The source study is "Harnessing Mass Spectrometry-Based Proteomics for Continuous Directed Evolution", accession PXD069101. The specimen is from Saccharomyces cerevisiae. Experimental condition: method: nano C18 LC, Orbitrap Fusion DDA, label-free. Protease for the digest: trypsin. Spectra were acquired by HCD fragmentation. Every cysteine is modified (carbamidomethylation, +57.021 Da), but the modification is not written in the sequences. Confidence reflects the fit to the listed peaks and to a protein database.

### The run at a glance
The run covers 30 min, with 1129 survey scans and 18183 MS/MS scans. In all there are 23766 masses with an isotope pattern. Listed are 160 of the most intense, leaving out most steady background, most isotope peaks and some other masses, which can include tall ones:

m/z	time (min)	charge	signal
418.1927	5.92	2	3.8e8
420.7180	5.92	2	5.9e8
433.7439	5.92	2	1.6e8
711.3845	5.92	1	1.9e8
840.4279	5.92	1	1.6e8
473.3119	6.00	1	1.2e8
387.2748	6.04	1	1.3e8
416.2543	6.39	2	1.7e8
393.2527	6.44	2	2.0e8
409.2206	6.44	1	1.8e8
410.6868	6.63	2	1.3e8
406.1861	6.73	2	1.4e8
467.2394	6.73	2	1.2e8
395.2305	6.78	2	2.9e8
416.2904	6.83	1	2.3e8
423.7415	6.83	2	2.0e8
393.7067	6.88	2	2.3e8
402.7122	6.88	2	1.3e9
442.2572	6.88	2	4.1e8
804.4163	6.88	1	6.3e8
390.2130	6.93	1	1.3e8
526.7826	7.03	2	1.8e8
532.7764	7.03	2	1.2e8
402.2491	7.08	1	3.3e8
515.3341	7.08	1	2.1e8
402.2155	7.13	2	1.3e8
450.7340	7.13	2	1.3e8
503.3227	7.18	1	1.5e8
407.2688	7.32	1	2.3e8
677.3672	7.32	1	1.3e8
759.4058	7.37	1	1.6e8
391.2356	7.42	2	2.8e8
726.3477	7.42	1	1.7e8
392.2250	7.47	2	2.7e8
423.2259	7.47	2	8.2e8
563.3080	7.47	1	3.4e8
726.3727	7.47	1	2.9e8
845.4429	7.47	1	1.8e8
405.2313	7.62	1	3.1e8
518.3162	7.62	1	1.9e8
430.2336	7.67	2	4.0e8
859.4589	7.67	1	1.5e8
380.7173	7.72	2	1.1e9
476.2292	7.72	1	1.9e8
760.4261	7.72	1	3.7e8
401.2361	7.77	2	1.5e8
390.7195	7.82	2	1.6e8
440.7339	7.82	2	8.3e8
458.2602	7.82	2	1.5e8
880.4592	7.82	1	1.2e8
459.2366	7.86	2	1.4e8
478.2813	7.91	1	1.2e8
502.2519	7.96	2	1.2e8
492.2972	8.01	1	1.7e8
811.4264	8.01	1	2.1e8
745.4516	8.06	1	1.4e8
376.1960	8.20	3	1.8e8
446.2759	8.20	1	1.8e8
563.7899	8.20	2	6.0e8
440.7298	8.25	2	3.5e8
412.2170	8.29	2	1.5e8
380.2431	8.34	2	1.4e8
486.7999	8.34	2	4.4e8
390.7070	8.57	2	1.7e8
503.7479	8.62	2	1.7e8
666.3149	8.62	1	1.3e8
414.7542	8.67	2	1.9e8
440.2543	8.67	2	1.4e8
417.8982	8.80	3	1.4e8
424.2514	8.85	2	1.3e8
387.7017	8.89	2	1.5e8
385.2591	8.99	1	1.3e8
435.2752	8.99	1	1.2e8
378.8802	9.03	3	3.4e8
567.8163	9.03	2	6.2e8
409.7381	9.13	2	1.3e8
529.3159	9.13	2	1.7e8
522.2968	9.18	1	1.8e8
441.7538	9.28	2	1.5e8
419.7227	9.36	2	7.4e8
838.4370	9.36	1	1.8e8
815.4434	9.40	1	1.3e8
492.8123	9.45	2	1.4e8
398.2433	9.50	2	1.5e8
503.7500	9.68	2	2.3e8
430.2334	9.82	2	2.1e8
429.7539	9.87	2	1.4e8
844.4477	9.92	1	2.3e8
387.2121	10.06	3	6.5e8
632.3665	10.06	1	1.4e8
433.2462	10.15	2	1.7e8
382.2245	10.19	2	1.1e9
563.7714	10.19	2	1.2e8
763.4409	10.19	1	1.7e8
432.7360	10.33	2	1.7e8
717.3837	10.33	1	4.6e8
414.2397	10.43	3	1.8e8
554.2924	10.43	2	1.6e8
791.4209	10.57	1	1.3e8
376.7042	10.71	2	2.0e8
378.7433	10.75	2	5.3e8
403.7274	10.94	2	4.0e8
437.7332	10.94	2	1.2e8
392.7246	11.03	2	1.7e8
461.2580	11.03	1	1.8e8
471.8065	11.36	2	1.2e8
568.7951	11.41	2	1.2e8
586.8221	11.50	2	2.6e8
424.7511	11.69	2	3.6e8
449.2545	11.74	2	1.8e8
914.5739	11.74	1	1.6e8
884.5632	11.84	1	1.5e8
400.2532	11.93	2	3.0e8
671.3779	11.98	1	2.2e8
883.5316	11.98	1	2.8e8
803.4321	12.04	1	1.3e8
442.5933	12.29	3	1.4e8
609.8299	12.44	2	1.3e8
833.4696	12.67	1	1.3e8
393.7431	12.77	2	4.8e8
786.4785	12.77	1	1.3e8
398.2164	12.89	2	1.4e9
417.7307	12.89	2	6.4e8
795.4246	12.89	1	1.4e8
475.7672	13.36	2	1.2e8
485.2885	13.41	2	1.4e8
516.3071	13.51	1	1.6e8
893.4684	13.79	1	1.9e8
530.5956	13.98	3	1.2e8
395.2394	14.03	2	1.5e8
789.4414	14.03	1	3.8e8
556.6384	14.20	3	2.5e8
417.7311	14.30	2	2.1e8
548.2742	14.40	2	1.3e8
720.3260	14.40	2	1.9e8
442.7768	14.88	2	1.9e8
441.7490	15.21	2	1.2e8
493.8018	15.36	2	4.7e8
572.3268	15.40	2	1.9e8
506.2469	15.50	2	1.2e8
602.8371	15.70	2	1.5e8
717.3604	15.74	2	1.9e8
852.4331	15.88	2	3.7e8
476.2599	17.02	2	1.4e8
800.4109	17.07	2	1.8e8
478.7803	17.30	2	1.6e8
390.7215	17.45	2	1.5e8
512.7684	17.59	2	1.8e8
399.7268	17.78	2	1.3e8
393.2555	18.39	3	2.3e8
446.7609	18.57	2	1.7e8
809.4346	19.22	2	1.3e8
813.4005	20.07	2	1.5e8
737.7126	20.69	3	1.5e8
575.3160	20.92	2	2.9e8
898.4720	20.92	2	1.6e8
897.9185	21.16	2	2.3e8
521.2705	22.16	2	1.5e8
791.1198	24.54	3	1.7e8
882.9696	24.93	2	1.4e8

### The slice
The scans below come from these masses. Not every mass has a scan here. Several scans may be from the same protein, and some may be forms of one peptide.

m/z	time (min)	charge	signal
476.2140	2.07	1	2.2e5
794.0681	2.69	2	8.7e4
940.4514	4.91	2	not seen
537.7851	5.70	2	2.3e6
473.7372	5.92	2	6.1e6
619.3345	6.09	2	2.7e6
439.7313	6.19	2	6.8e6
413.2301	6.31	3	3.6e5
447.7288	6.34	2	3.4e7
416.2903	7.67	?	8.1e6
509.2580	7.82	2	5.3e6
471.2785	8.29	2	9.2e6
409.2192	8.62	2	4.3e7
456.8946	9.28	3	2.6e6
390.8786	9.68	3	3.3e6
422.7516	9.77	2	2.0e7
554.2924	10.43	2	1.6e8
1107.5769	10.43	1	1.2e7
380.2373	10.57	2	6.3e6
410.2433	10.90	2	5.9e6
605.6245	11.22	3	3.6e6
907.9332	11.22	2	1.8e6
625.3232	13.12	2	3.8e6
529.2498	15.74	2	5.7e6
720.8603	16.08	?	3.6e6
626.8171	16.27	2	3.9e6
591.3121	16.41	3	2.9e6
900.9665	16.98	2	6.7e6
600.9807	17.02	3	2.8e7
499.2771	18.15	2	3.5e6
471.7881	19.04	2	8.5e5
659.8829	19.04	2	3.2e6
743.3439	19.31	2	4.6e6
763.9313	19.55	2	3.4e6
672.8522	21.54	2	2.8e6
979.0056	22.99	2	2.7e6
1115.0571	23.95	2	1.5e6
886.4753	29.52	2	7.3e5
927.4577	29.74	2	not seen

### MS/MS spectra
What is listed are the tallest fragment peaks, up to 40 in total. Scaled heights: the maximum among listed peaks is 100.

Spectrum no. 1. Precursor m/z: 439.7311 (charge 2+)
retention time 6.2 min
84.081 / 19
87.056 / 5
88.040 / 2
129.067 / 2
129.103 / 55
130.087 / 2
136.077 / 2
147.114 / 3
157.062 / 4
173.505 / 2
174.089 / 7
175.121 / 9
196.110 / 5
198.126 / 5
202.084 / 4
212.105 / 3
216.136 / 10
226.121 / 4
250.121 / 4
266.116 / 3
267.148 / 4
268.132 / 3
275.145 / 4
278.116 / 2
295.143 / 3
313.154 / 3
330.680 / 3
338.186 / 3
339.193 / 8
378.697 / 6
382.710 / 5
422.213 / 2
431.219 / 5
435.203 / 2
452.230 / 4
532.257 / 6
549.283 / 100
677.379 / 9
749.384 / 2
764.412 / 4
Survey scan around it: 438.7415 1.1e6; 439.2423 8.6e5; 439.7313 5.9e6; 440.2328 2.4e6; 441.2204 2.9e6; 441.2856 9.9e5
Top hit: NSKPNYR
Confidence: confident, 99%
From: Transposon Ty1-BR Gag-Pol polyprotein (TY1B-BR, Q12193) (or a close relative)
Peak labels: immonium K-NH3 (84.081); a1 (87.056); immonium Y (136.077); a2 (174.089); y1 (175.121); int. SK-H2O (198.126); b2 (202.084); int. PN (212.105); int. SK (216.136); int. NY-CO (250.121); y4²⁺ (275.145); int. NY (278.116); b3-NH3 (313.154); y5-NH3²⁺ (330.680); y2 (338.186); y5²⁺ (339.193); y6²⁺ (382.710); parent-NH3²⁺ (431.219); y3-NH3 (435.203); y3 (452.230); y4-NH3 (532.257); y4 (549.283); y5 (677.379); y6 (764.412)

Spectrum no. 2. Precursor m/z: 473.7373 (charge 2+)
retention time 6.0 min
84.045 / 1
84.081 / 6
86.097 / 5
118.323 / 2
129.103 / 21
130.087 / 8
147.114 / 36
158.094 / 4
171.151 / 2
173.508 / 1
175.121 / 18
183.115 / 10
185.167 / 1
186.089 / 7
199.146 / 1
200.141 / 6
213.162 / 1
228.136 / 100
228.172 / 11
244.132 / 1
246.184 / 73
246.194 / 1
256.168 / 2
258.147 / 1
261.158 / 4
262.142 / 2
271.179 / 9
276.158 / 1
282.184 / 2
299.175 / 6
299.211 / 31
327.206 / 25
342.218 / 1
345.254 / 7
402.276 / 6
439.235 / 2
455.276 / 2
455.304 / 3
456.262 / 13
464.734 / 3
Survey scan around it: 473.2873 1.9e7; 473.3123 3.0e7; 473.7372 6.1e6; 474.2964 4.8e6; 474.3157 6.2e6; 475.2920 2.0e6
Top hit: QSNNQVEK
Confidence: probable, 90%
From: Protein transport protein SSS1 (SSS1, P35179)
Peak labels: immonium E-H2O (84.045); immonium K-NH3 (84.081); y1-H2O (129.103); y1-NH3 (130.087); y1 (147.114); y2-H2O (258.147); y2 (276.158); parent-H2O²⁺ (464.734)

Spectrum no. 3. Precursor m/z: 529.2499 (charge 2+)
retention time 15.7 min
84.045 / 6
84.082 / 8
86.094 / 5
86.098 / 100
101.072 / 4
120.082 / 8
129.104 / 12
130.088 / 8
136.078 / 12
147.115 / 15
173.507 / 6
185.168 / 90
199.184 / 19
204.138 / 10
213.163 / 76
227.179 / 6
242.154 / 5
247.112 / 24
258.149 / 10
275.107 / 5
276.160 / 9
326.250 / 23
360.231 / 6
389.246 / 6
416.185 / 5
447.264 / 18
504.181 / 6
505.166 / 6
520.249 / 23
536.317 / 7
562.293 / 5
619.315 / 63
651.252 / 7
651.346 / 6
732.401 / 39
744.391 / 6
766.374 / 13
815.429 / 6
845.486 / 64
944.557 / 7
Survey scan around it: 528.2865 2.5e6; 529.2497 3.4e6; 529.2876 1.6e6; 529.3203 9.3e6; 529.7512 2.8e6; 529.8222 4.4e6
Top hit: QYDDFLEK
Confidence: confident, 99%
From: NAD-dependent malic enzyme, mitochondrial (MAE1, P36013)
Peak labels: immonium E-H2O (84.045); immonium K-NH3 (84.082); immonium L/I (86.098); a1 (101.072); immonium F (120.082); y1-H2O (129.104); y1-NH3 (130.088); immonium Y (136.078); y1 (147.115); y2-H2O (258.149); b2-NH3 (275.107); y2 (276.160); y3 (389.246); b4-H2O (504.181); b4-NH3 (505.166); parent-H2O²⁺ (520.249); y4 (536.317); b5-H2O (651.252); y5 (651.346); y6 (766.374)

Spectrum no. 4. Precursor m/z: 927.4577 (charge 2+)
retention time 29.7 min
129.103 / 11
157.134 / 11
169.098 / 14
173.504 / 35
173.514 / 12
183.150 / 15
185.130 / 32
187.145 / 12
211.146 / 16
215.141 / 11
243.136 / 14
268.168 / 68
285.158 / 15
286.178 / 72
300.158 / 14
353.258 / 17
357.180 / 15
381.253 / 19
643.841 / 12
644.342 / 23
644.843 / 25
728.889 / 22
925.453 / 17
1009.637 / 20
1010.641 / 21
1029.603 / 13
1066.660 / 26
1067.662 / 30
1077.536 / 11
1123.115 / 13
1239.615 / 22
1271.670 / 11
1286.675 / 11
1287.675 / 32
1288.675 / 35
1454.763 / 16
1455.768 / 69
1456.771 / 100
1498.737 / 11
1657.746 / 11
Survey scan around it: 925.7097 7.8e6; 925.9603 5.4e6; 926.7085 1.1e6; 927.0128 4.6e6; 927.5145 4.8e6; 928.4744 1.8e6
Top hit: IENPLMDFAYQQWAK
Confidence: possible, 60%
From: 2-methoxy-6-polyprenyl-1,4-benzoquinol methylase, mitochondrial (COQ5, P49017), if the peptide is right
Peak labels: y1-H2O (129.103); a2 (215.141); b2 (243.136); b3 (357.180)

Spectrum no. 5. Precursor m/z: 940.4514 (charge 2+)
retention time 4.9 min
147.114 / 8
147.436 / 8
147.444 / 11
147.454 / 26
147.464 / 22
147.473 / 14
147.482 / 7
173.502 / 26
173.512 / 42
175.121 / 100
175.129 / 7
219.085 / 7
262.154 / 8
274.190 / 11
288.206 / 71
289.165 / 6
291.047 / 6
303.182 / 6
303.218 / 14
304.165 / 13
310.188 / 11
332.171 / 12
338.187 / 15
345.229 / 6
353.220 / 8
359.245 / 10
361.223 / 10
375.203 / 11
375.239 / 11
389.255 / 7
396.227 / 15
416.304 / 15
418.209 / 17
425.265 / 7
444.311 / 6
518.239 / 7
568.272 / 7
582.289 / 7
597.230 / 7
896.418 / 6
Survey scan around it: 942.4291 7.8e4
Top hit: none found

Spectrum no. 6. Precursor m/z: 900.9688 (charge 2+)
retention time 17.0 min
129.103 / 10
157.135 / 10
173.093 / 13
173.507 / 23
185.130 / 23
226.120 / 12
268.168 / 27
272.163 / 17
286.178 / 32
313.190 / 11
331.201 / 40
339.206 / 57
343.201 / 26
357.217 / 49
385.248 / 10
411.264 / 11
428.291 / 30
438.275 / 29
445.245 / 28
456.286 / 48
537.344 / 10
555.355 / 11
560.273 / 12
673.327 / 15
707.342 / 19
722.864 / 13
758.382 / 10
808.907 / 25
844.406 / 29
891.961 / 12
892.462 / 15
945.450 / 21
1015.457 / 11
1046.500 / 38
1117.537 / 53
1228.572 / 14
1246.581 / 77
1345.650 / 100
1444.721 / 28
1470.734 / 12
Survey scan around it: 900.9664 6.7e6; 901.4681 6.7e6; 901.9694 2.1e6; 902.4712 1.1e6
Top hit: LATAVVEATTHFDNPSK
Confidence: confident, 99%
From: Pyridoxal 5'-phosphate synthase subunit SNZ1 (SNZ1, Q03148)
Peak labels: y1-H2O (129.103); a2 (157.135); int. AT (173.093); b2 (185.130); b3-H2O (268.168); int. TAV (272.163); b3 (286.178); y3-H2O (313.190); y3 (331.201); b4-H2O (339.206); int. ATAV (343.201); b4 (357.217); a5 (428.291); b5-H2O (438.275); y4 (445.245); b5 (456.286); b6-H2O (537.344); b6 (555.355); y5 (560.273); y12²⁺ (673.327); y6 (707.342); y13²⁺ (722.864); y14²⁺ (758.382); y15²⁺ (808.907); y7 (844.406); parent-H2O²⁺ (891.961); parent-NH3²⁺ (892.462); y8 (945.450); y9 (1046.500); y10 (1117.537); y11-H2O (1228.572); y11 (1246.581); y12 (1345.650); y13 (1444.721); b14 (1470.734)

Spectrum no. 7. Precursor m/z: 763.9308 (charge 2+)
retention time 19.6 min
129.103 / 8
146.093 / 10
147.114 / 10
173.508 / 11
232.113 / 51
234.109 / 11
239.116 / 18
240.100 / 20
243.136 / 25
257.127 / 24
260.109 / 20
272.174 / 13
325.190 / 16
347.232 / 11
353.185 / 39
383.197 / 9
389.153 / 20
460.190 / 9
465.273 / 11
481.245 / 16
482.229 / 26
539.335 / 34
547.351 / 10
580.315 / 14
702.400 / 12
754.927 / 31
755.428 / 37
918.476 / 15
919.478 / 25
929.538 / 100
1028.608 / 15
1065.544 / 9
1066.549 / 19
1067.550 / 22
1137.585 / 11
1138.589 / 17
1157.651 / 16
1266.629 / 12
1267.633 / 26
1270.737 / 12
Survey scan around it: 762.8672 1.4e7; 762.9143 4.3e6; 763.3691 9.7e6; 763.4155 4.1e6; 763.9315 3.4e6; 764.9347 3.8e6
Top hit: QQLELERRQQAK
Confidence: probable, 90%
From: Nuclear fusion protein BIK1 (BIK1, P11709)
Peak labels: y1-H2O (129.103); y1 (147.114); b2-H2O (239.116); b2-NH3 (240.100); b2 (257.127); b3-NH3 (353.185); b4-H2O (481.245); b4-NH3 (482.229); parent-H2O²⁺ (754.927); parent-H2O²⁺+i (755.428); y8 (1028.608); y9 (1157.651); y10 (1270.737)

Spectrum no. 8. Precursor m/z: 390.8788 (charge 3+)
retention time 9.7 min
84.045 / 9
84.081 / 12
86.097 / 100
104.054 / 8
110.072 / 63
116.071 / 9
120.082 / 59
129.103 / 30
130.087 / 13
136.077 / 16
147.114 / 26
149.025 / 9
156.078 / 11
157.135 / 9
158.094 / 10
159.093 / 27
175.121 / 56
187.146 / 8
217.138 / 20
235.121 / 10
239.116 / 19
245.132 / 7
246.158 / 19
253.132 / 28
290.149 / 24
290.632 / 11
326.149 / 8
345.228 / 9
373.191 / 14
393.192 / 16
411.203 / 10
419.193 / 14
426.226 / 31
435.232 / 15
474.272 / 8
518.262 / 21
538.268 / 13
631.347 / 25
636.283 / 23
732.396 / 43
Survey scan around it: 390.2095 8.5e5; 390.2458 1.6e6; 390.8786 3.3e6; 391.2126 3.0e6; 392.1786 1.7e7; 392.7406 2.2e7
Top hit: ISTHTLVEDR
Confidence: confident, 99%
From: Cell division control protein 10 (CDC10, P25342)
Peak labels: immonium E-H2O (84.045); immonium L/I (86.097); immonium H (110.072); y1-NH3 (158.094); y1 (175.121); int. TH (239.116); y2 (290.149); int. STH (326.149); y3 (419.193); y7-H2O²⁺ (426.226); y7²⁺ (435.232); y4 (518.262); y5 (631.347); y6 (732.396)

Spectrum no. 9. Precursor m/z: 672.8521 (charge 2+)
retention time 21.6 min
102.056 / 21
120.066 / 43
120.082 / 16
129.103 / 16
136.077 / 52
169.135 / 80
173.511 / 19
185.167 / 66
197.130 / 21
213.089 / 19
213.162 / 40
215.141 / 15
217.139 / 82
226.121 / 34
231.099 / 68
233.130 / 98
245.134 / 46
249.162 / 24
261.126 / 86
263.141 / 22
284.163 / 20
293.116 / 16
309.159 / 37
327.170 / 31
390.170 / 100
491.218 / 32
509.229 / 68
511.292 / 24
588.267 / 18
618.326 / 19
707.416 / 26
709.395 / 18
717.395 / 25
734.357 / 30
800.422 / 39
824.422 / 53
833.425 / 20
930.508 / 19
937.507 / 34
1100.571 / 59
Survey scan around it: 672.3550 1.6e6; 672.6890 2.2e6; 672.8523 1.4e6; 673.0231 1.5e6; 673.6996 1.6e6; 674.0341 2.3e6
Top hit: IMYIDYANLTK
Confidence: probable, 90%
From: Pyruvate kinase 2 (PYK2, P52489)
Peak labels: y1-H2O (129.103); immonium Y (136.077); a2 (217.139); b2 (245.134); y6 (709.395); y7 (824.422); y8 (937.507); y9 (1100.571)

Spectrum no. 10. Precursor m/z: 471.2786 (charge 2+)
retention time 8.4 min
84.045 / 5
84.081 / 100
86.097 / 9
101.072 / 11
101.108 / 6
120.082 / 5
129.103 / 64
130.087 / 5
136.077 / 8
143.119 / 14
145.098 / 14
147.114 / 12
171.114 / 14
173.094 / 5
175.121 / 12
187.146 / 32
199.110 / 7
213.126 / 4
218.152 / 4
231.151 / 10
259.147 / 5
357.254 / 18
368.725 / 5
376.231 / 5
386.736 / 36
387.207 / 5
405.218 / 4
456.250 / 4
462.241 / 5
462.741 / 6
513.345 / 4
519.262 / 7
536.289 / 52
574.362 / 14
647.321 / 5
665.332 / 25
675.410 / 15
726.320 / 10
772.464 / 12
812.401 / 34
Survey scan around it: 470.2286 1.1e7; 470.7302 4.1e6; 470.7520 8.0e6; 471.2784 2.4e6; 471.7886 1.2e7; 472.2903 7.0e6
Top hit: TAQQGVPIK
Confidence: confident, 99%
From: 4-nitrophenylphosphatase (PHO13, P19881)
Peak labels: immonium Q-NH3 (84.045); immonium K-NH3 (84.081); immonium L/I (86.097); immonium Q (101.072); immonium K (101.108); y1-H2O (129.103); y1-NH3 (130.087); a2 (145.098); y1 (147.114); b2 (173.094); y3 (357.254); y5 (513.345); b7-NH3 (665.332)

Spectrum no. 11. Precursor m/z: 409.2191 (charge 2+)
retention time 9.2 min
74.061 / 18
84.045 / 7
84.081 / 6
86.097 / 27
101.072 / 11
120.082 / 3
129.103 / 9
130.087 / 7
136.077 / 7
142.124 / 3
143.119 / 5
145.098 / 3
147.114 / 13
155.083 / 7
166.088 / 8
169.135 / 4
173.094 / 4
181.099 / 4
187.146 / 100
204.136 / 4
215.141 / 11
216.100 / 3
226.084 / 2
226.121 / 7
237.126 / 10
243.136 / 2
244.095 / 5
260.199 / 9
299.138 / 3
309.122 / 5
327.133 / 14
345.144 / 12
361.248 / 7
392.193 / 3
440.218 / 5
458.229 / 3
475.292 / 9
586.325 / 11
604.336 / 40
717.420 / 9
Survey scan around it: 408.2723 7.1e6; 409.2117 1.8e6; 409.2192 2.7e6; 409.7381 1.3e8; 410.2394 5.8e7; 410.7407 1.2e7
Top hit: NPSAMLGK
Confidence: possible, 60%
Alternative assignments: MPNNTLK - unlikely, 10%
The fragments do not clearly separate these candidates.
From: Mannose-6-phosphate isomerase (PMI40, P29952), if the peptide is right
Peak labels for the first candidate: immonium K-NH3 (84.081); immonium L/I (86.097); y1-H2O (129.103); y1-NH3 (130.087); y1 (147.114); y2 (204.136); b3 (299.138)

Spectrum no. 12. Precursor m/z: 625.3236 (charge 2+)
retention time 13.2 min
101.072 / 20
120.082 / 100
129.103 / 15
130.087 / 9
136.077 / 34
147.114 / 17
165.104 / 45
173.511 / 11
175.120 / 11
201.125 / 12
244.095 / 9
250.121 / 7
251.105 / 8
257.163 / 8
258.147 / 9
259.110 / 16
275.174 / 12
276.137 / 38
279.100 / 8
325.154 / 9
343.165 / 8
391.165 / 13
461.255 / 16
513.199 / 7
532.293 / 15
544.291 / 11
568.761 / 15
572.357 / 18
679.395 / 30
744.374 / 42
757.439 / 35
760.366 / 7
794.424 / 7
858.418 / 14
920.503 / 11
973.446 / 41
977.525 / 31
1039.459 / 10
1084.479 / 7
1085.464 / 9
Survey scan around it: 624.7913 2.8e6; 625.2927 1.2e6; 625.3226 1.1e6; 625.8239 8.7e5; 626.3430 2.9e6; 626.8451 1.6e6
Top hit: GSQGYGQGLNLR
Confidence: probable, 90%
From: Ketol-acid reductoisomerase, mitochondrial (ILV5, P06168)
Peak labels: immonium Q (101.072); immonium Y (136.077); y1 (175.120); y5 (572.357); y7 (757.439); y8 (920.503); y9 (977.525)

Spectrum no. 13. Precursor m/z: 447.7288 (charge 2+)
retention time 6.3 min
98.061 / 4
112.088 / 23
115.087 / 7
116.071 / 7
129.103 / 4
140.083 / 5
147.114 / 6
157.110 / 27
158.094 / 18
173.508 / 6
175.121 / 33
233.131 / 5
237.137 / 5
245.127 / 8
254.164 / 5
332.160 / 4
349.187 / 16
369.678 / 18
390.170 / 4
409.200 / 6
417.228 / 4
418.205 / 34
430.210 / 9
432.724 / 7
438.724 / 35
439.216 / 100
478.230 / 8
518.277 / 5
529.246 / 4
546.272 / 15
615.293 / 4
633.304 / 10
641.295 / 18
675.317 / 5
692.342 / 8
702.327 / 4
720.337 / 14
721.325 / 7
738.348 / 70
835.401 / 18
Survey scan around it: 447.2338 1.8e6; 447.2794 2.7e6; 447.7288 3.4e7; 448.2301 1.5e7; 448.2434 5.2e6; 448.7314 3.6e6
Top hit: RPYESSR
Confidence: confident, 99%
From: Small ribosomal subunit protein uS4A (RPS9A, O13516) (or a close relative)
Peak labels: immonium R-NH3 (112.088); y1-H2O (157.110); y1-NH3 (158.094); y1 (175.121); b2-NH3 (237.137); y2-NH3 (245.127); b2 (254.164); y3-NH3 (332.160); y3 (349.187); y6²⁺ (369.678); int. PYE (390.170); b3 (417.228); parent-H2O²⁺ (438.724); parent-NH3²⁺ (439.216); y4 (478.230); a4 (518.277); b4-NH3 (529.246); b4 (546.272); b5-H2O (615.293); b5 (633.304); y5 (641.295); a6 (692.342); b6-H2O (702.327); b6 (720.337); y6-NH3 (721.325); y6 (738.348)

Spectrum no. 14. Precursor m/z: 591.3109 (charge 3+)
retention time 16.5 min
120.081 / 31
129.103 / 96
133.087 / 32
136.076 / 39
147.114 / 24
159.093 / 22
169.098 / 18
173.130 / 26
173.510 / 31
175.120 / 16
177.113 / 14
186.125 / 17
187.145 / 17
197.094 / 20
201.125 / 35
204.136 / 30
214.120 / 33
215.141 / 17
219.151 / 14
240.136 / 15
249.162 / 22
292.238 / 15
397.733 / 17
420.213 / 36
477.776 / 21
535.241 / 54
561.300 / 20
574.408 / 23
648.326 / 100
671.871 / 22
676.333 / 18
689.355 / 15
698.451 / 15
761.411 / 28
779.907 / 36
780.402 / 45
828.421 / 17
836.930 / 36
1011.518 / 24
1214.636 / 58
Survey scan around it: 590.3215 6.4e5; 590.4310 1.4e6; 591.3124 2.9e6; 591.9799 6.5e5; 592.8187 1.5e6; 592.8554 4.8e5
Top hit: VNSEKPINEILDSEGK
Confidence: confident, 99%
From: Twinfilin-1 (TWF1, P53250)
Peak labels: y1-H2O (129.103); y1 (147.114); a2 (186.125); b2-NH3 (197.094); y2 (204.136); b2 (214.120); y4 (420.213); y5 (535.241); y6 (648.326); y12²⁺ (671.871); y7 (761.411); y14²⁺ (779.907); y15-NH3²⁺ (828.421); y15²⁺ (836.930); b9 (1011.518); y11 (1214.636)

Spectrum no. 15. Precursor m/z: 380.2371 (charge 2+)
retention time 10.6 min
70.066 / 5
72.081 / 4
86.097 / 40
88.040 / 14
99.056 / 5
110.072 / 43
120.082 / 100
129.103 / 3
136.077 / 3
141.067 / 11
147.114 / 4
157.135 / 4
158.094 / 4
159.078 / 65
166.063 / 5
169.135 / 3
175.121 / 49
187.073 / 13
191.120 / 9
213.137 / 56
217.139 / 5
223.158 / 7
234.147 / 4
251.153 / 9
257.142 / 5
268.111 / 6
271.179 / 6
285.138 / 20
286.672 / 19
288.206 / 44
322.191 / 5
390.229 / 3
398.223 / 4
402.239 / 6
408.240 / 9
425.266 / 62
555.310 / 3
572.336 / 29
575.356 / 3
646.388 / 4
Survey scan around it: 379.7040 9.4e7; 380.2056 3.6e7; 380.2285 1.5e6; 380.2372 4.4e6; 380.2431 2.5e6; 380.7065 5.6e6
Top hit: no peptide assigned

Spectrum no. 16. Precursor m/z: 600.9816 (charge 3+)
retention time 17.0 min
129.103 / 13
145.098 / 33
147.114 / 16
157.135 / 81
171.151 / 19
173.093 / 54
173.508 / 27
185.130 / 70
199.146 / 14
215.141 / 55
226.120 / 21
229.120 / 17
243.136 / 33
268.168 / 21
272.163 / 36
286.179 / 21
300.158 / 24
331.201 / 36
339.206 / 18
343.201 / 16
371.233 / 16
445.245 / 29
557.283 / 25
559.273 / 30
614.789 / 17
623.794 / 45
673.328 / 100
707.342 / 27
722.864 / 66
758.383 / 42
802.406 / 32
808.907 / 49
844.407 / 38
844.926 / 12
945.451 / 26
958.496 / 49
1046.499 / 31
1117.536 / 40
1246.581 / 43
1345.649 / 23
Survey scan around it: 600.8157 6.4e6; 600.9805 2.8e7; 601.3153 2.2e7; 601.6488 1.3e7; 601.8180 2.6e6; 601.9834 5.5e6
Same neutral mass as scan 6, in a different charge state and at about the same time. Recurring here: scan 6's y9, y10, y11, y12, y12²⁺, y13²⁺, y14²⁺ and y15²⁺.
Top hit: LATAVVEATTHFDNPSK
Confidence: confident, 99%
From: Pyridoxal 5'-phosphate synthase subunit SNZ1 (SNZ1, Q03148)
Peak labels: y1-H2O (129.103); int. AT-CO (145.098); y1 (147.114); a2 (157.135); int. VV-CO (171.151); int. AT (173.093); b2 (185.130); int. VV (199.146); int. VE (229.120); b3-H2O (268.168); int. TAV (272.163); b3 (286.179); int. VEA (300.158); y3 (331.201); b4-H2O (339.206); int. ATAV (343.201); int. TAVV (371.233); y4 (445.245); y10²⁺ (559.273); y11-H2O²⁺ (614.789); y11²⁺ (623.794); y12²⁺ (673.328); y6 (707.342); y13²⁺ (722.864); y14²⁺ (758.383); y15²⁺ (808.907); y7 (844.407); y8 (945.451); y9 (1046.499); y10 (1117.536); y11 (1246.581); y12 (1345.649)

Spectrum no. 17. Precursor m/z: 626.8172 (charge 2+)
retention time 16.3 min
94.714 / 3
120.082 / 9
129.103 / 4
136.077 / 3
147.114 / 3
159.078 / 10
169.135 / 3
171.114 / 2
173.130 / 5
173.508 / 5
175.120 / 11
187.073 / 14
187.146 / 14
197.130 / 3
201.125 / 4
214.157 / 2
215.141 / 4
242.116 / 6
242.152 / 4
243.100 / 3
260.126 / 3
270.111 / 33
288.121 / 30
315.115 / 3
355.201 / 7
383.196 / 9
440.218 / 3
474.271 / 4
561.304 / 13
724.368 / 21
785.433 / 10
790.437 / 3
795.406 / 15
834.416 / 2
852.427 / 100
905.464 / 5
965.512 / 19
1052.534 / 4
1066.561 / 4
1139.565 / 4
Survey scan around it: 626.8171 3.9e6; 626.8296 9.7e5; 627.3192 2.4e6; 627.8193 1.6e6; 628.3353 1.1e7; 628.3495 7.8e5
Top hit: DATIGAYSALDR
Confidence: confident, 99%
From: ATP-dependent 6-phosphofructokinase subunit beta (PFK2, P16862)
Peak labels: immonium Y (136.077); a2 (159.078); int. IG (171.114); y1 (175.120); b2 (187.073); int. TI-CO (187.146); int. TI-H2O (197.130); int. TI (215.141); int. IGA (242.152); a3 (260.126); b3-H2O (270.111); b3 (288.121); b4-H2O (383.196); b5-H2O (440.218); y4 (474.271); y5 (561.304); y6 (724.368); y7 (795.406); y8-H2O (834.416); y8 (852.427); y9 (965.512); y10 (1066.561)

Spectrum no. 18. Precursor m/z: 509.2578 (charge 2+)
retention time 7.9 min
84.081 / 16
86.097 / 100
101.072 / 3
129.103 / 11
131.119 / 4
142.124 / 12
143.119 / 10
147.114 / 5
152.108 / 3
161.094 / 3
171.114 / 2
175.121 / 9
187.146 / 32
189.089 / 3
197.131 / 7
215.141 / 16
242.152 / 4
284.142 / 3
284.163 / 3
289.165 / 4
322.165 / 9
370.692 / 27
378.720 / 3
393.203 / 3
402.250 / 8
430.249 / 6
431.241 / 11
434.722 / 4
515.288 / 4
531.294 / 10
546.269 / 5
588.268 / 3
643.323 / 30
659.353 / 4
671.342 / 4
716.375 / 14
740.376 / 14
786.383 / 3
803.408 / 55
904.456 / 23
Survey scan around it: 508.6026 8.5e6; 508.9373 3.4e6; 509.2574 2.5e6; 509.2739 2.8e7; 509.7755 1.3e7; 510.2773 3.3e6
Top hit: KTENDPWK
Confidence: probable, 85%
From: Pyridoxamine 5'-phosphate oxidase (PDX3, P38075)
Peak labels: immonium K-NH3 (84.081); y1-H2O (129.103); y1 (147.114); y3 (430.249); b5 (588.268)

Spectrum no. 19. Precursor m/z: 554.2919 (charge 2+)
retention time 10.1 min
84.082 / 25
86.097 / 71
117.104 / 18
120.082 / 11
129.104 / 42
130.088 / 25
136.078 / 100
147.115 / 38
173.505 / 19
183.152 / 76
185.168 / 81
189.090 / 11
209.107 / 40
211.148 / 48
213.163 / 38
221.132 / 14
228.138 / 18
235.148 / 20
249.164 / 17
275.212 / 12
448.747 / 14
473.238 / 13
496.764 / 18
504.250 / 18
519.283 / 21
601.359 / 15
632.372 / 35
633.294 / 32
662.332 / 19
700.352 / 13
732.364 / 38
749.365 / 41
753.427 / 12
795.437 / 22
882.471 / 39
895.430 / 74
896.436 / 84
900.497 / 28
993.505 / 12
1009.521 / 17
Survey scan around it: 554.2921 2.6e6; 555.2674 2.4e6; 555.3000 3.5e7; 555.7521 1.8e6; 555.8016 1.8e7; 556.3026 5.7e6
Top hit: VLYVENQDK
Confidence: confident, 99%
From: ATP-dependent RNA helicase DED1 (DED1, P06634)
Peak labels: immonium K-NH3 (84.082); immonium L/I (86.097); y1-H2O (129.104); y1-NH3 (130.088); immonium Y (136.078); y1 (147.115); a2 (185.168); b2 (213.163); y4 (504.250); y5 (633.294); y6 (732.364); y7 (895.430); y7+i (896.436)

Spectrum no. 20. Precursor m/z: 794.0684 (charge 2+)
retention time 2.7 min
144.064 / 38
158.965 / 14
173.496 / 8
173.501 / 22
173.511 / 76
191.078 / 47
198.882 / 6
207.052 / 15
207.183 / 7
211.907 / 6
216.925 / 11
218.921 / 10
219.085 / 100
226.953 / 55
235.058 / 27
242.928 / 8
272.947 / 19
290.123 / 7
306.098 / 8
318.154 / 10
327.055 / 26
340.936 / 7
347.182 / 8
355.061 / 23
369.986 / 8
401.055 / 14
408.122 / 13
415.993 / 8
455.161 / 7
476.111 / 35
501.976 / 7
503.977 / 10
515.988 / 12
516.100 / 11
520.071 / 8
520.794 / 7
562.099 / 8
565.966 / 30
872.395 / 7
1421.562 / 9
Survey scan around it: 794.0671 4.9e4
Top hit: unidentified

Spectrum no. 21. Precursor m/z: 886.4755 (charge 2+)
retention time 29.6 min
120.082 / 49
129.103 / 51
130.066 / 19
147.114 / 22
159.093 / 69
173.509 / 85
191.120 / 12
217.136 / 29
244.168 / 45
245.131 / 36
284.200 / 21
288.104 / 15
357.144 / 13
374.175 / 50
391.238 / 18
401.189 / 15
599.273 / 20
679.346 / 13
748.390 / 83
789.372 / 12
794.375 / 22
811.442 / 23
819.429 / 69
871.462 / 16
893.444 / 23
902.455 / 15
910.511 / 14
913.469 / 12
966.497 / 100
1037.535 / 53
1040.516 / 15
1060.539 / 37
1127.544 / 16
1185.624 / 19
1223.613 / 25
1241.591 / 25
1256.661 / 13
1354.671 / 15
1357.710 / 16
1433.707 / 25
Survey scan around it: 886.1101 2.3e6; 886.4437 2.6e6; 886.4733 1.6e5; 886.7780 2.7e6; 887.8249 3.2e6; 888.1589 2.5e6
Top hit: GILMTASQVVTYDVFK
Confidence: probable, 90%
From: Mitochondrial dicarboxylate transporter (DIC1, Q06143)
Peak labels: immonium F (120.082); y1-H2O (129.103); y1 (147.114); b3 (284.200); y7 (871.462); y10 (1185.624); y11 (1256.661); y12 (1357.710)

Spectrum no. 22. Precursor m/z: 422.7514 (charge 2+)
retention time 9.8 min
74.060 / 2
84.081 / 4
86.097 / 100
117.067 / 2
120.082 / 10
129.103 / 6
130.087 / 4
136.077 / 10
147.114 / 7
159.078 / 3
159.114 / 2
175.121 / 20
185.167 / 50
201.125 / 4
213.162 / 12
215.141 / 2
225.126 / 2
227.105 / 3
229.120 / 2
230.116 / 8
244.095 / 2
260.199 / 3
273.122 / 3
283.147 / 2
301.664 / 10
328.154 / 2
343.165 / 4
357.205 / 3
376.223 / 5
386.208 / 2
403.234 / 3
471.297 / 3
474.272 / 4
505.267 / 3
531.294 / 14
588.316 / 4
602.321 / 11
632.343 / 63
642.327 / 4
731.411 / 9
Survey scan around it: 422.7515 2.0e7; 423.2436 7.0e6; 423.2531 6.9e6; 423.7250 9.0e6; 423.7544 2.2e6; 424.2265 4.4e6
Top hit: IVTGALDR
Confidence: confident, 99%
From: Uracil phosphoribosyltransferase (FUR1, P18562)
Peak labels: immonium T (74.060); immonium L/I (86.097); int. TG (159.078); y1 (175.121); a2 (185.167); int. VT (201.125); b2 (213.162); int. LD (229.120); int. TGA (230.116); y2-NH3 (273.122); y7-H2O²⁺ (357.205); y3-NH3 (386.208); y3 (403.234); y4 (474.272); y5 (531.294); y6 (632.343); y7 (731.411)

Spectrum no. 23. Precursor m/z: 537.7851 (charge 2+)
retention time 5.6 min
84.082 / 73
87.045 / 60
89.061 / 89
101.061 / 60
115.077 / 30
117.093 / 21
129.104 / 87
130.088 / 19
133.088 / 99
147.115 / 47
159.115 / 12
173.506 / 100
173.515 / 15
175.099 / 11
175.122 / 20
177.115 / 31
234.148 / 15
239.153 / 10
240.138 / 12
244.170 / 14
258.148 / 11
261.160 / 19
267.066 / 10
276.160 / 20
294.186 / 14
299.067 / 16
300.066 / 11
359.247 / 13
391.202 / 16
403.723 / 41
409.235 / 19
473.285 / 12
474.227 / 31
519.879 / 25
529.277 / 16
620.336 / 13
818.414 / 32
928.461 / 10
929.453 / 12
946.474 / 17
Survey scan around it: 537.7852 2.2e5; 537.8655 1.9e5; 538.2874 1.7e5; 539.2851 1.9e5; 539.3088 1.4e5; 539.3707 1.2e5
Top hit: KQSNNQVEK
Confidence: confident, 99%
From: Protein transport protein SSS1 (SSS1, P35179)
Peak labels: immonium K-NH3 (84.082); y1-H2O (129.104); y1-NH3 (130.088); y1 (147.115); b2-H2O (239.153); b2-NH3 (240.138); y2-H2O (258.148); y2 (276.160); parent-NH3²⁺ (529.277); y7 (818.414); b8 (928.461); y8-NH3 (929.453); y8 (946.474)

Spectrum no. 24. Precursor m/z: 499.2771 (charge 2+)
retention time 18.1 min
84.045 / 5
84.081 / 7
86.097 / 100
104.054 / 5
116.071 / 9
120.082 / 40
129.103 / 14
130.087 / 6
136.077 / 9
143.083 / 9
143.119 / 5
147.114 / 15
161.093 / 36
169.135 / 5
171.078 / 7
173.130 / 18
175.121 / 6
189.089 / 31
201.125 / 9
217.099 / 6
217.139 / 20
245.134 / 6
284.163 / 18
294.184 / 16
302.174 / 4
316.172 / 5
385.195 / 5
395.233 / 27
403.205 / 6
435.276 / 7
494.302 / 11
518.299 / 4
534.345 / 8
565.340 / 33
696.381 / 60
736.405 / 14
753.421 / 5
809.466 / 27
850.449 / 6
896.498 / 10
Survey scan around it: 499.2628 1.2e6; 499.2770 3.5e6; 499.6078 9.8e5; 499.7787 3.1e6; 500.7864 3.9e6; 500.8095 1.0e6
Top hit: MITASFLSK
Confidence: probable, 90%
From: Deoxyribodipyrimidine photo-lyase, mitochondrial (PHR1, P05066)
Peak labels: immonium K-NH3 (84.081); immonium L/I (86.097); immonium M (104.054); immonium F (120.082); y1-H2O (129.103); y1-NH3 (130.087); y1 (147.114); a2 (217.139); b2 (245.134); y4 (494.302); y7 (753.421)

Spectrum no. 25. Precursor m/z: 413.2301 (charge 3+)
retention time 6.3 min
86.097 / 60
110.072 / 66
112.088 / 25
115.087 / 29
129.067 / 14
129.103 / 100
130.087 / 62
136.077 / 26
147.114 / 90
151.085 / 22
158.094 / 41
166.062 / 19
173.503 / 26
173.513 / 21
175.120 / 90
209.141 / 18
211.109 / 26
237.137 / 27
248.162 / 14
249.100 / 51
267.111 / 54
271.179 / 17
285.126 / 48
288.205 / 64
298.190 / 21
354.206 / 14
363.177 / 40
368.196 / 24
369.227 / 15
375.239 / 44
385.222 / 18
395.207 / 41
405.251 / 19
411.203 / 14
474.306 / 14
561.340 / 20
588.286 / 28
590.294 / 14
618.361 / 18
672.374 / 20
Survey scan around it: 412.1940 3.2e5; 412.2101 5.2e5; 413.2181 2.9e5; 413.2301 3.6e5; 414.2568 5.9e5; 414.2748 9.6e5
Top hit: KANNPQHSITK
Confidence: possible, 60%
From: NADPH dehydrogenase 2 (OYE2, Q03558), if the peptide is right
Peak labels: immonium L/I (86.097); immonium H (110.072); y1-H2O (129.103); y1-NH3 (130.087); y1 (147.114); y2 (248.162); int. PQH (363.177); b4-NH3 (411.203)

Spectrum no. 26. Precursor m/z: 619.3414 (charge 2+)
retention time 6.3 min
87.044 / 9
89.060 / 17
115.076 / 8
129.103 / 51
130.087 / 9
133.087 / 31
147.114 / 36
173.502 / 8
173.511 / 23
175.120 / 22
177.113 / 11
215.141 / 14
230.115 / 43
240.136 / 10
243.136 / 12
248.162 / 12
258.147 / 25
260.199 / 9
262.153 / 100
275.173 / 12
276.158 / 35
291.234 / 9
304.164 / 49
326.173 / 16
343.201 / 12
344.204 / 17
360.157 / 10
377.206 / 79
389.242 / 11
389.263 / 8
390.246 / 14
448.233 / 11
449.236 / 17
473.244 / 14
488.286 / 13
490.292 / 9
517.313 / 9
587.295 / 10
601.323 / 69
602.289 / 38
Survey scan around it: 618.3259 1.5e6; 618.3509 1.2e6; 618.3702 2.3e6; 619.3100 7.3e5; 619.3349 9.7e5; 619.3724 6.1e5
Top hit: KANNPQHSITK
Confidence: possible, 60%
Alternative assignments: KEWLQYIEK with an M+1 precursor - unlikely, 10%
The fragments do not clearly separate these candidates.
From: NADPH dehydrogenase 2 (OYE2, Q03558), if the peptide is right
Peak labels for the first candidate: y1-H2O (129.103); y1-NH3 (130.087); y1 (147.114); y2 (248.162)

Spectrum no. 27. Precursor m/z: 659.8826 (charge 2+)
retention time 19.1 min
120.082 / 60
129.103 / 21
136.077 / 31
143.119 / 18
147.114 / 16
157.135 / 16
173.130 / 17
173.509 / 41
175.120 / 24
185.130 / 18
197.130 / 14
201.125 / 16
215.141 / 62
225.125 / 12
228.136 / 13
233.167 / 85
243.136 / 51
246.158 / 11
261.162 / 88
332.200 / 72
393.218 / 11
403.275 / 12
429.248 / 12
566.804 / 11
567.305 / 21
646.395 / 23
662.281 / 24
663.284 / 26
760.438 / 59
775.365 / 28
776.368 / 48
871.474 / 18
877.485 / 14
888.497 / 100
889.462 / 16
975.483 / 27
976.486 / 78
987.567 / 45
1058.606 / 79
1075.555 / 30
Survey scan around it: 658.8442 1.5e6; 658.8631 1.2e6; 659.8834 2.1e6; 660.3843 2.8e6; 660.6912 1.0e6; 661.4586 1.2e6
Top hit: FLAVQNSSLLAR
Confidence: confident, 99%
From: Peroxisomal membrane protein PMP27 (PEX11, Q12462)
Peak labels: immonium F (120.082); int. LA-CO (157.135); int. SL-CO (173.130); y1 (175.120); int. LA (185.130); int. SL (201.125); int. VQ (228.136); a2 (233.167); y2 (246.158); b2 (261.162); b3 (332.200); y6 (646.395); y7 (760.438); y8-NH3 (871.474); y8 (888.497); y9 (987.567); y10 (1058.606)

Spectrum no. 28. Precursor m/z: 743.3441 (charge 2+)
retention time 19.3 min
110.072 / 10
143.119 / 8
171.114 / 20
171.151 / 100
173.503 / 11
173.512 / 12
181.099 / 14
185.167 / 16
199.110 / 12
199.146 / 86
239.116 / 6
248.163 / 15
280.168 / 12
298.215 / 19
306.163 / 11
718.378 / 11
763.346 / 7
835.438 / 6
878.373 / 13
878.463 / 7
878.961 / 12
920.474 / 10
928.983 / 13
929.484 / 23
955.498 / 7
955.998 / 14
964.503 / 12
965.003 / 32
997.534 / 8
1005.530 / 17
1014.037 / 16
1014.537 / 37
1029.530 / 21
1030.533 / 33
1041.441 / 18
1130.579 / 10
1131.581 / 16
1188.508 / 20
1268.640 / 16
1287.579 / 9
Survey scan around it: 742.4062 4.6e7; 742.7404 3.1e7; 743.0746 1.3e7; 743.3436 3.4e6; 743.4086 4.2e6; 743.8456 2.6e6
Top hit: no reliable match

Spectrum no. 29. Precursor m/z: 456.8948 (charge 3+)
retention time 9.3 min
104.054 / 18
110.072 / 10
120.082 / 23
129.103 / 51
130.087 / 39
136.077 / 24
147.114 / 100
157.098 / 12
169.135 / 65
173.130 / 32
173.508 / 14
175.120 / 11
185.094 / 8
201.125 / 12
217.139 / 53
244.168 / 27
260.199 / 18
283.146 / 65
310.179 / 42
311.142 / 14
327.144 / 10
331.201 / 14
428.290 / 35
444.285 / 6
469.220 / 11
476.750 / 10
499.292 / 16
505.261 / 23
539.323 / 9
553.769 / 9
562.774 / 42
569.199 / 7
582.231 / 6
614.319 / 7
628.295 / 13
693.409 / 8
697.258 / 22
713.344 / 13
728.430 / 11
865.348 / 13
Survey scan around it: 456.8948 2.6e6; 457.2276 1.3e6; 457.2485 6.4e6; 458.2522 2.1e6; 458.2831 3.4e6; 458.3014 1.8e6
Top hit: IMN[Deamidated]GSGDHQPALK
Confidence: confident, 99%
From: Mitochondrial dicarboxylate transporter (DIC1, Q06143)
Peak labels: immonium M (104.054); immonium H (110.072); y1-H2O (129.103); y1-NH3 (130.087); y1 (147.114); a2 (217.139); y2 (260.199); y4 (428.290); y9²⁺ (476.750); y10²⁺ (505.261); y5-NH3 (539.323); y11-H2O²⁺ (553.769); y11²⁺ (562.774); y12²⁺ (628.295); y6 (693.409)

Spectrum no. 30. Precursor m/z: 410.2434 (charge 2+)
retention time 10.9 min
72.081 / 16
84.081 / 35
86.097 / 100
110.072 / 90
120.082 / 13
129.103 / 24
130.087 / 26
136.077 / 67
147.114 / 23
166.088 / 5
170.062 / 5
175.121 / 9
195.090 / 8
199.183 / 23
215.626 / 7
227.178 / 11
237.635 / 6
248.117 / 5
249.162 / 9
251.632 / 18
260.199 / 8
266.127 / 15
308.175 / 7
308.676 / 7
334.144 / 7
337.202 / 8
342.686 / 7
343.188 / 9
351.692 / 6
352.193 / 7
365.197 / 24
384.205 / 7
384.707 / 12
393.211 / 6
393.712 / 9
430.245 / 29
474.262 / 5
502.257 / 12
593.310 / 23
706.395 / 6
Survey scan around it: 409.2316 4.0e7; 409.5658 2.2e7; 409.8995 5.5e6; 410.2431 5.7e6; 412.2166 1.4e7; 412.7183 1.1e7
Top hit: ILYPTGR
Confidence: likely, 65%
From: Threonine synthase (THR4, P16120), if the peptide is right
Peak labels: immonium L/I (86.097); immonium Y (136.077); y1 (175.121); a2 (199.183); y4²⁺ (215.626); b2 (227.178); y4 (430.245); y5 (593.310); y6 (706.395)

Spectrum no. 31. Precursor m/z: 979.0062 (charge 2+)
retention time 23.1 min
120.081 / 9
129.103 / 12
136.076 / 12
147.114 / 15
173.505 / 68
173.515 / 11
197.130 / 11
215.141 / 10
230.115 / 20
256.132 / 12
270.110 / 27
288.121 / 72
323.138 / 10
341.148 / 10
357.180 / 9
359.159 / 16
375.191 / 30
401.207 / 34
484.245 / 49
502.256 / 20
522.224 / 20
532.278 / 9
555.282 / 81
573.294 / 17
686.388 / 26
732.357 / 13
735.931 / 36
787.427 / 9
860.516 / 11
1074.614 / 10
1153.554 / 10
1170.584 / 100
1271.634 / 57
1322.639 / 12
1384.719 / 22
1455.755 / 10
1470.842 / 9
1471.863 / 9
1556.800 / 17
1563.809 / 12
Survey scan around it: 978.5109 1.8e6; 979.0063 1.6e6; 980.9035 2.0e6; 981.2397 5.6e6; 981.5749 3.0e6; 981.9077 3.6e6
Top hit: [Acetyl]-SSAITALTPNQVNDELNK
Confidence: probable, 90%
From: V-type proton ATPase subunit E (VMA4, P22203)
Peak labels: y1-H2O (129.103); y1 (147.114); int. IT-H2O (197.130); int. IT (215.141); b3-H2O (270.110); b3 (288.121); int. ELN (357.180); b4 (401.207); b5-H2O (484.245); b5 (502.256); b6-H2O (555.282); b6 (573.294); y6 (732.357); b8 (787.427); y10-NH3 (1153.554); y10 (1170.584); y11 (1271.634); y12 (1384.719); y13 (1455.755); y14 (1556.800)

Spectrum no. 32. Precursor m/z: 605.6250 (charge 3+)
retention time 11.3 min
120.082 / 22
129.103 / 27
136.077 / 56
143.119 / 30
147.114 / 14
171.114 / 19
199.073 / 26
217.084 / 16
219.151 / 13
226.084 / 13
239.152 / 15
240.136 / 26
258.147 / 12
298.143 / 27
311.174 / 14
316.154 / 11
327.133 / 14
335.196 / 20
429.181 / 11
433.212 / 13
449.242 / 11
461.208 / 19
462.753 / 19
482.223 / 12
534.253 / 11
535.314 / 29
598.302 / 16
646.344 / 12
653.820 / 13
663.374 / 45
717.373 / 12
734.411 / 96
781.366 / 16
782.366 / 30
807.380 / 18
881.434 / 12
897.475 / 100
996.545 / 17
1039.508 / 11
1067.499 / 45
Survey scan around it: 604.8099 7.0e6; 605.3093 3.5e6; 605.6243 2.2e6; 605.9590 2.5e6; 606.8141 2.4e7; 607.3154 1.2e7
Top hit: ENTFQKPYSDEEVTK
Confidence: probable, 90%
From: NAD-dependent malic enzyme, mitochondrial (MAE1, P36013)
Peak labels: immonium F (120.082); y1-H2O (129.103); immonium Y (136.077); y1 (147.114); b2-H2O (226.084); b3-H2O (327.133); y9²⁺ (534.253); y10²⁺ (598.302); y11-NH3²⁺ (653.820); y7 (807.380); y9 (1067.499)

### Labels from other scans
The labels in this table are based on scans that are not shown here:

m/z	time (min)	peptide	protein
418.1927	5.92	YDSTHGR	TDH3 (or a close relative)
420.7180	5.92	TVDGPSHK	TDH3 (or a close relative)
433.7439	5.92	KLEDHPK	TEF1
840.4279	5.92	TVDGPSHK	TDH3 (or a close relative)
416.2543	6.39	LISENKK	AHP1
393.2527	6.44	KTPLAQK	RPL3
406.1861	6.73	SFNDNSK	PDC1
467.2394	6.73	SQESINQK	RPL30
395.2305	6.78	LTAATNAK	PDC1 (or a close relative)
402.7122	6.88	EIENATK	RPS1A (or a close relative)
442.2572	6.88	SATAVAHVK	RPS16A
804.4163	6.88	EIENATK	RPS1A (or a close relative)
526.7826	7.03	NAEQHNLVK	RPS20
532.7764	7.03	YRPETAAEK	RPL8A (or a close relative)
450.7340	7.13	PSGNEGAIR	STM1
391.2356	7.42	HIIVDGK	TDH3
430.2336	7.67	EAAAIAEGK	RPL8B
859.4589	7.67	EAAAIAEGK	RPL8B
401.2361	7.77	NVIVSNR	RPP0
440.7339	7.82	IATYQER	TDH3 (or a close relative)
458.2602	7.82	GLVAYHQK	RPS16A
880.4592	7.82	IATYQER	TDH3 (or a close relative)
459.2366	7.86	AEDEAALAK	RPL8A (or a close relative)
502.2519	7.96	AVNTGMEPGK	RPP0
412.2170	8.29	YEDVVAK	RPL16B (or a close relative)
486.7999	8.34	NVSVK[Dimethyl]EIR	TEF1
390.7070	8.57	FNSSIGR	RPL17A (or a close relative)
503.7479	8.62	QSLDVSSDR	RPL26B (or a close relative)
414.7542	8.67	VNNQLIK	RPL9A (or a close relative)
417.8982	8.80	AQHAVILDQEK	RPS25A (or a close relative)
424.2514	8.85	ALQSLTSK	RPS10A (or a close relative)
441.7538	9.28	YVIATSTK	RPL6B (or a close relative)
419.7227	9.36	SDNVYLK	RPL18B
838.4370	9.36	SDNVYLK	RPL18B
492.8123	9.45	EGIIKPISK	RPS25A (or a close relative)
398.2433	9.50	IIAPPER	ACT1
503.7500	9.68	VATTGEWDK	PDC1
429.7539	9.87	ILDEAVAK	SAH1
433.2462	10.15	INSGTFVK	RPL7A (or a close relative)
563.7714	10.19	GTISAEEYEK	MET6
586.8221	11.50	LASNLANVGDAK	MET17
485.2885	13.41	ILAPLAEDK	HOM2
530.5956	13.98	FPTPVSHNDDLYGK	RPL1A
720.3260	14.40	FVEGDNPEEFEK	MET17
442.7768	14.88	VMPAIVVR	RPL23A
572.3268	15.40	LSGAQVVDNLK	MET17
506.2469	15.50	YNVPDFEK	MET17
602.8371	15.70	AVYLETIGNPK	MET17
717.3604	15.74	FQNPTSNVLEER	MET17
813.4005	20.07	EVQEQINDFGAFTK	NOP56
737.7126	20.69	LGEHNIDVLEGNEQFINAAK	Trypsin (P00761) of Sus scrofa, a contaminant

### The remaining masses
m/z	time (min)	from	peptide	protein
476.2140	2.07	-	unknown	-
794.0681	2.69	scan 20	unknown	-
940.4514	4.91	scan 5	unknown	-
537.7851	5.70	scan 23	KQSNNQVEK	SSS1
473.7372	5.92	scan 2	QSNNQVEK	SSS1
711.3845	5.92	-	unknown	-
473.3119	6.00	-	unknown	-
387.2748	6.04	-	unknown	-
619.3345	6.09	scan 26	KANNPQHSITK (uncertain)	OYE2, if the peptide is right
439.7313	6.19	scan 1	NSKPNYR	TY1B-BR (or a close relative)
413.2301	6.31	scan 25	KANNPQHSITK (uncertain)	OYE2, if the peptide is right
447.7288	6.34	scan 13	RPYESSR	RPS9A (or a close relative)
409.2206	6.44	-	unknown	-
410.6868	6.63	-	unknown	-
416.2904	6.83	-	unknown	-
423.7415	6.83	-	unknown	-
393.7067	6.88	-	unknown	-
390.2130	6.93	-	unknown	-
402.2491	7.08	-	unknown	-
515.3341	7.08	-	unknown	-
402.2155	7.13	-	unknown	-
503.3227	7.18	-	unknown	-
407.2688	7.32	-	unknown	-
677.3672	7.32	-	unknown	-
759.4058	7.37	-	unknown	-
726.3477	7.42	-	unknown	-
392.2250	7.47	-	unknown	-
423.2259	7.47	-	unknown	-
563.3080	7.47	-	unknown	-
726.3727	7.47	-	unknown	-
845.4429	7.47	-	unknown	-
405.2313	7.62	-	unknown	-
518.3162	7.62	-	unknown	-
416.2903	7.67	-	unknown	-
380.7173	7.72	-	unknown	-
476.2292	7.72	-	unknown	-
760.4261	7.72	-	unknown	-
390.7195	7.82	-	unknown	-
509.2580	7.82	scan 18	KTENDPWK	PDX3
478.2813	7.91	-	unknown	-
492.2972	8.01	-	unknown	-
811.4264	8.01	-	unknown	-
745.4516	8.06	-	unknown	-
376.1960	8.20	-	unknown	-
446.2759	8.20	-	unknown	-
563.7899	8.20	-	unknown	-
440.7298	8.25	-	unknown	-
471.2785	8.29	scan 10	TAQQGVPIK	PHO13
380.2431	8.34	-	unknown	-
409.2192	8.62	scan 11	NPSAMLGK (uncertain)	PMI40, if the peptide is right
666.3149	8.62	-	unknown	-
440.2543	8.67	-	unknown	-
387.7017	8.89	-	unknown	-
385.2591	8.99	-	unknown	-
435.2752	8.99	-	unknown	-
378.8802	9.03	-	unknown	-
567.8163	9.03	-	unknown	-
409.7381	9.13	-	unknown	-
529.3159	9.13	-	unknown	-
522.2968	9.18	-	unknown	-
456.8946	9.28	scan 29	IMN[Deamidated]GSGDHQPALK	DIC1
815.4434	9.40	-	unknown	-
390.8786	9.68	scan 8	ISTHTLVEDR	CDC10
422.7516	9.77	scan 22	IVTGALDR	FUR1
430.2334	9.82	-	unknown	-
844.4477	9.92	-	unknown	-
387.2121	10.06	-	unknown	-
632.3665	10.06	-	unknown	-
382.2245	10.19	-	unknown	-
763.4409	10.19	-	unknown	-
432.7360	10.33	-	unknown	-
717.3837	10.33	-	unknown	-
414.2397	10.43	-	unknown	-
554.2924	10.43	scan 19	VLYVENQDK	DED1
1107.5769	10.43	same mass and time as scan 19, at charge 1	VLYVENQDK	DED1
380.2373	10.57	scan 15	unknown	-
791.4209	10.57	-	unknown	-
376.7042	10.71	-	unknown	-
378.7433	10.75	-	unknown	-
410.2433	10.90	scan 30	ILYPTGR (uncertain)	THR4, if the peptide is right
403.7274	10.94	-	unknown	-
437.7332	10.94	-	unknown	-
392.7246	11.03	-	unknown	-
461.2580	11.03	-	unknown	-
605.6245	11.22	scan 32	ENTFQKPYSDEEVTK	MAE1
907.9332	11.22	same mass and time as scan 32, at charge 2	ENTFQKPYSDEEVTK	MAE1
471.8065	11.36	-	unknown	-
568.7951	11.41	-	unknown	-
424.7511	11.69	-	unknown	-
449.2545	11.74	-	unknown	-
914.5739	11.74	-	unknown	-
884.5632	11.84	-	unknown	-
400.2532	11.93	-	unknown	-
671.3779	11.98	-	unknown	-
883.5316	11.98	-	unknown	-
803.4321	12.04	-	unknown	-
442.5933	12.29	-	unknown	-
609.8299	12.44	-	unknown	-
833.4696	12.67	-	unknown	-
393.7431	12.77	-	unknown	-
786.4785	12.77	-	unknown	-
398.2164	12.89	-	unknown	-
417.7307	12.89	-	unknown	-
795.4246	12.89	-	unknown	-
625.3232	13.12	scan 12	GSQGYGQGLNLR	ILV5
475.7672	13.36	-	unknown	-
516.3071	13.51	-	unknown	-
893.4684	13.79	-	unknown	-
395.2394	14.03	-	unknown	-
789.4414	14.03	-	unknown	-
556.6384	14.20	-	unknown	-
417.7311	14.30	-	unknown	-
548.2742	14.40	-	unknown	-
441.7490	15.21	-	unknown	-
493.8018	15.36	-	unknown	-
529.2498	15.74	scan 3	QYDDFLEK	MAE1
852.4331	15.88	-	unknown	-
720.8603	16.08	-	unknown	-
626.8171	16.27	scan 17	DATIGAYSALDR	PFK2
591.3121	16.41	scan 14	VNSEKPINEILDSEGK	TWF1
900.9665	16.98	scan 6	LATAVVEATTHFDNPSK	SNZ1
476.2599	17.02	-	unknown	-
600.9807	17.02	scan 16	LATAVVEATTHFDNPSK	SNZ1
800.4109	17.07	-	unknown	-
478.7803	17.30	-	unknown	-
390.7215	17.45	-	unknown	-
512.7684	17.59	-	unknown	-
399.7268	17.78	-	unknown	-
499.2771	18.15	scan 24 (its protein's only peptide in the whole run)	MITASFLSK	PHR1 (rests on one peptide)
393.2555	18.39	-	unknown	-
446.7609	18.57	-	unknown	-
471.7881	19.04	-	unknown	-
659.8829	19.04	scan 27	FLAVQNSSLLAR	PEX11
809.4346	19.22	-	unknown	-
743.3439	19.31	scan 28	unknown	-
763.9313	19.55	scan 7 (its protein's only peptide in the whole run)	QQLELERRQQAK	BIK1 (rests on one peptide)
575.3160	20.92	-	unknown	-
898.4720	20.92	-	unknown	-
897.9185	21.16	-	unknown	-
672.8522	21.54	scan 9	IMYIDYANLTK	PYK2
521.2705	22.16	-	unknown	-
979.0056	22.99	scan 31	[Acetyl]-SSAITALTPNQVNDELNK	VMA4
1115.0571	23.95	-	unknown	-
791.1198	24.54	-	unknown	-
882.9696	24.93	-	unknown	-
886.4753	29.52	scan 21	GILMTASQVVTYDVFK	DIC1
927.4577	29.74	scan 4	IENPLMDFAYQQWAK (uncertain)	COQ5, if the peptide is right

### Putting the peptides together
- Scans 2 and 23: 2 peptides of Protein transport protein SSS1 (SSS1, P35179). These scans cover residues 12-20 of its 80 residues.
- Scans 3 and 32: 2 peptides of NAD-dependent malic enzyme, mitochondrial (MAE1, P36013). These scans cover residues 53-67 and 306-313 of its 669 residues.
- Scans 21 and 29: 2 peptides of Mitochondrial dicarboxylate transporter (DIC1, Q06143). These scans cover residues 178-193 and 235-247 of its 298 residues.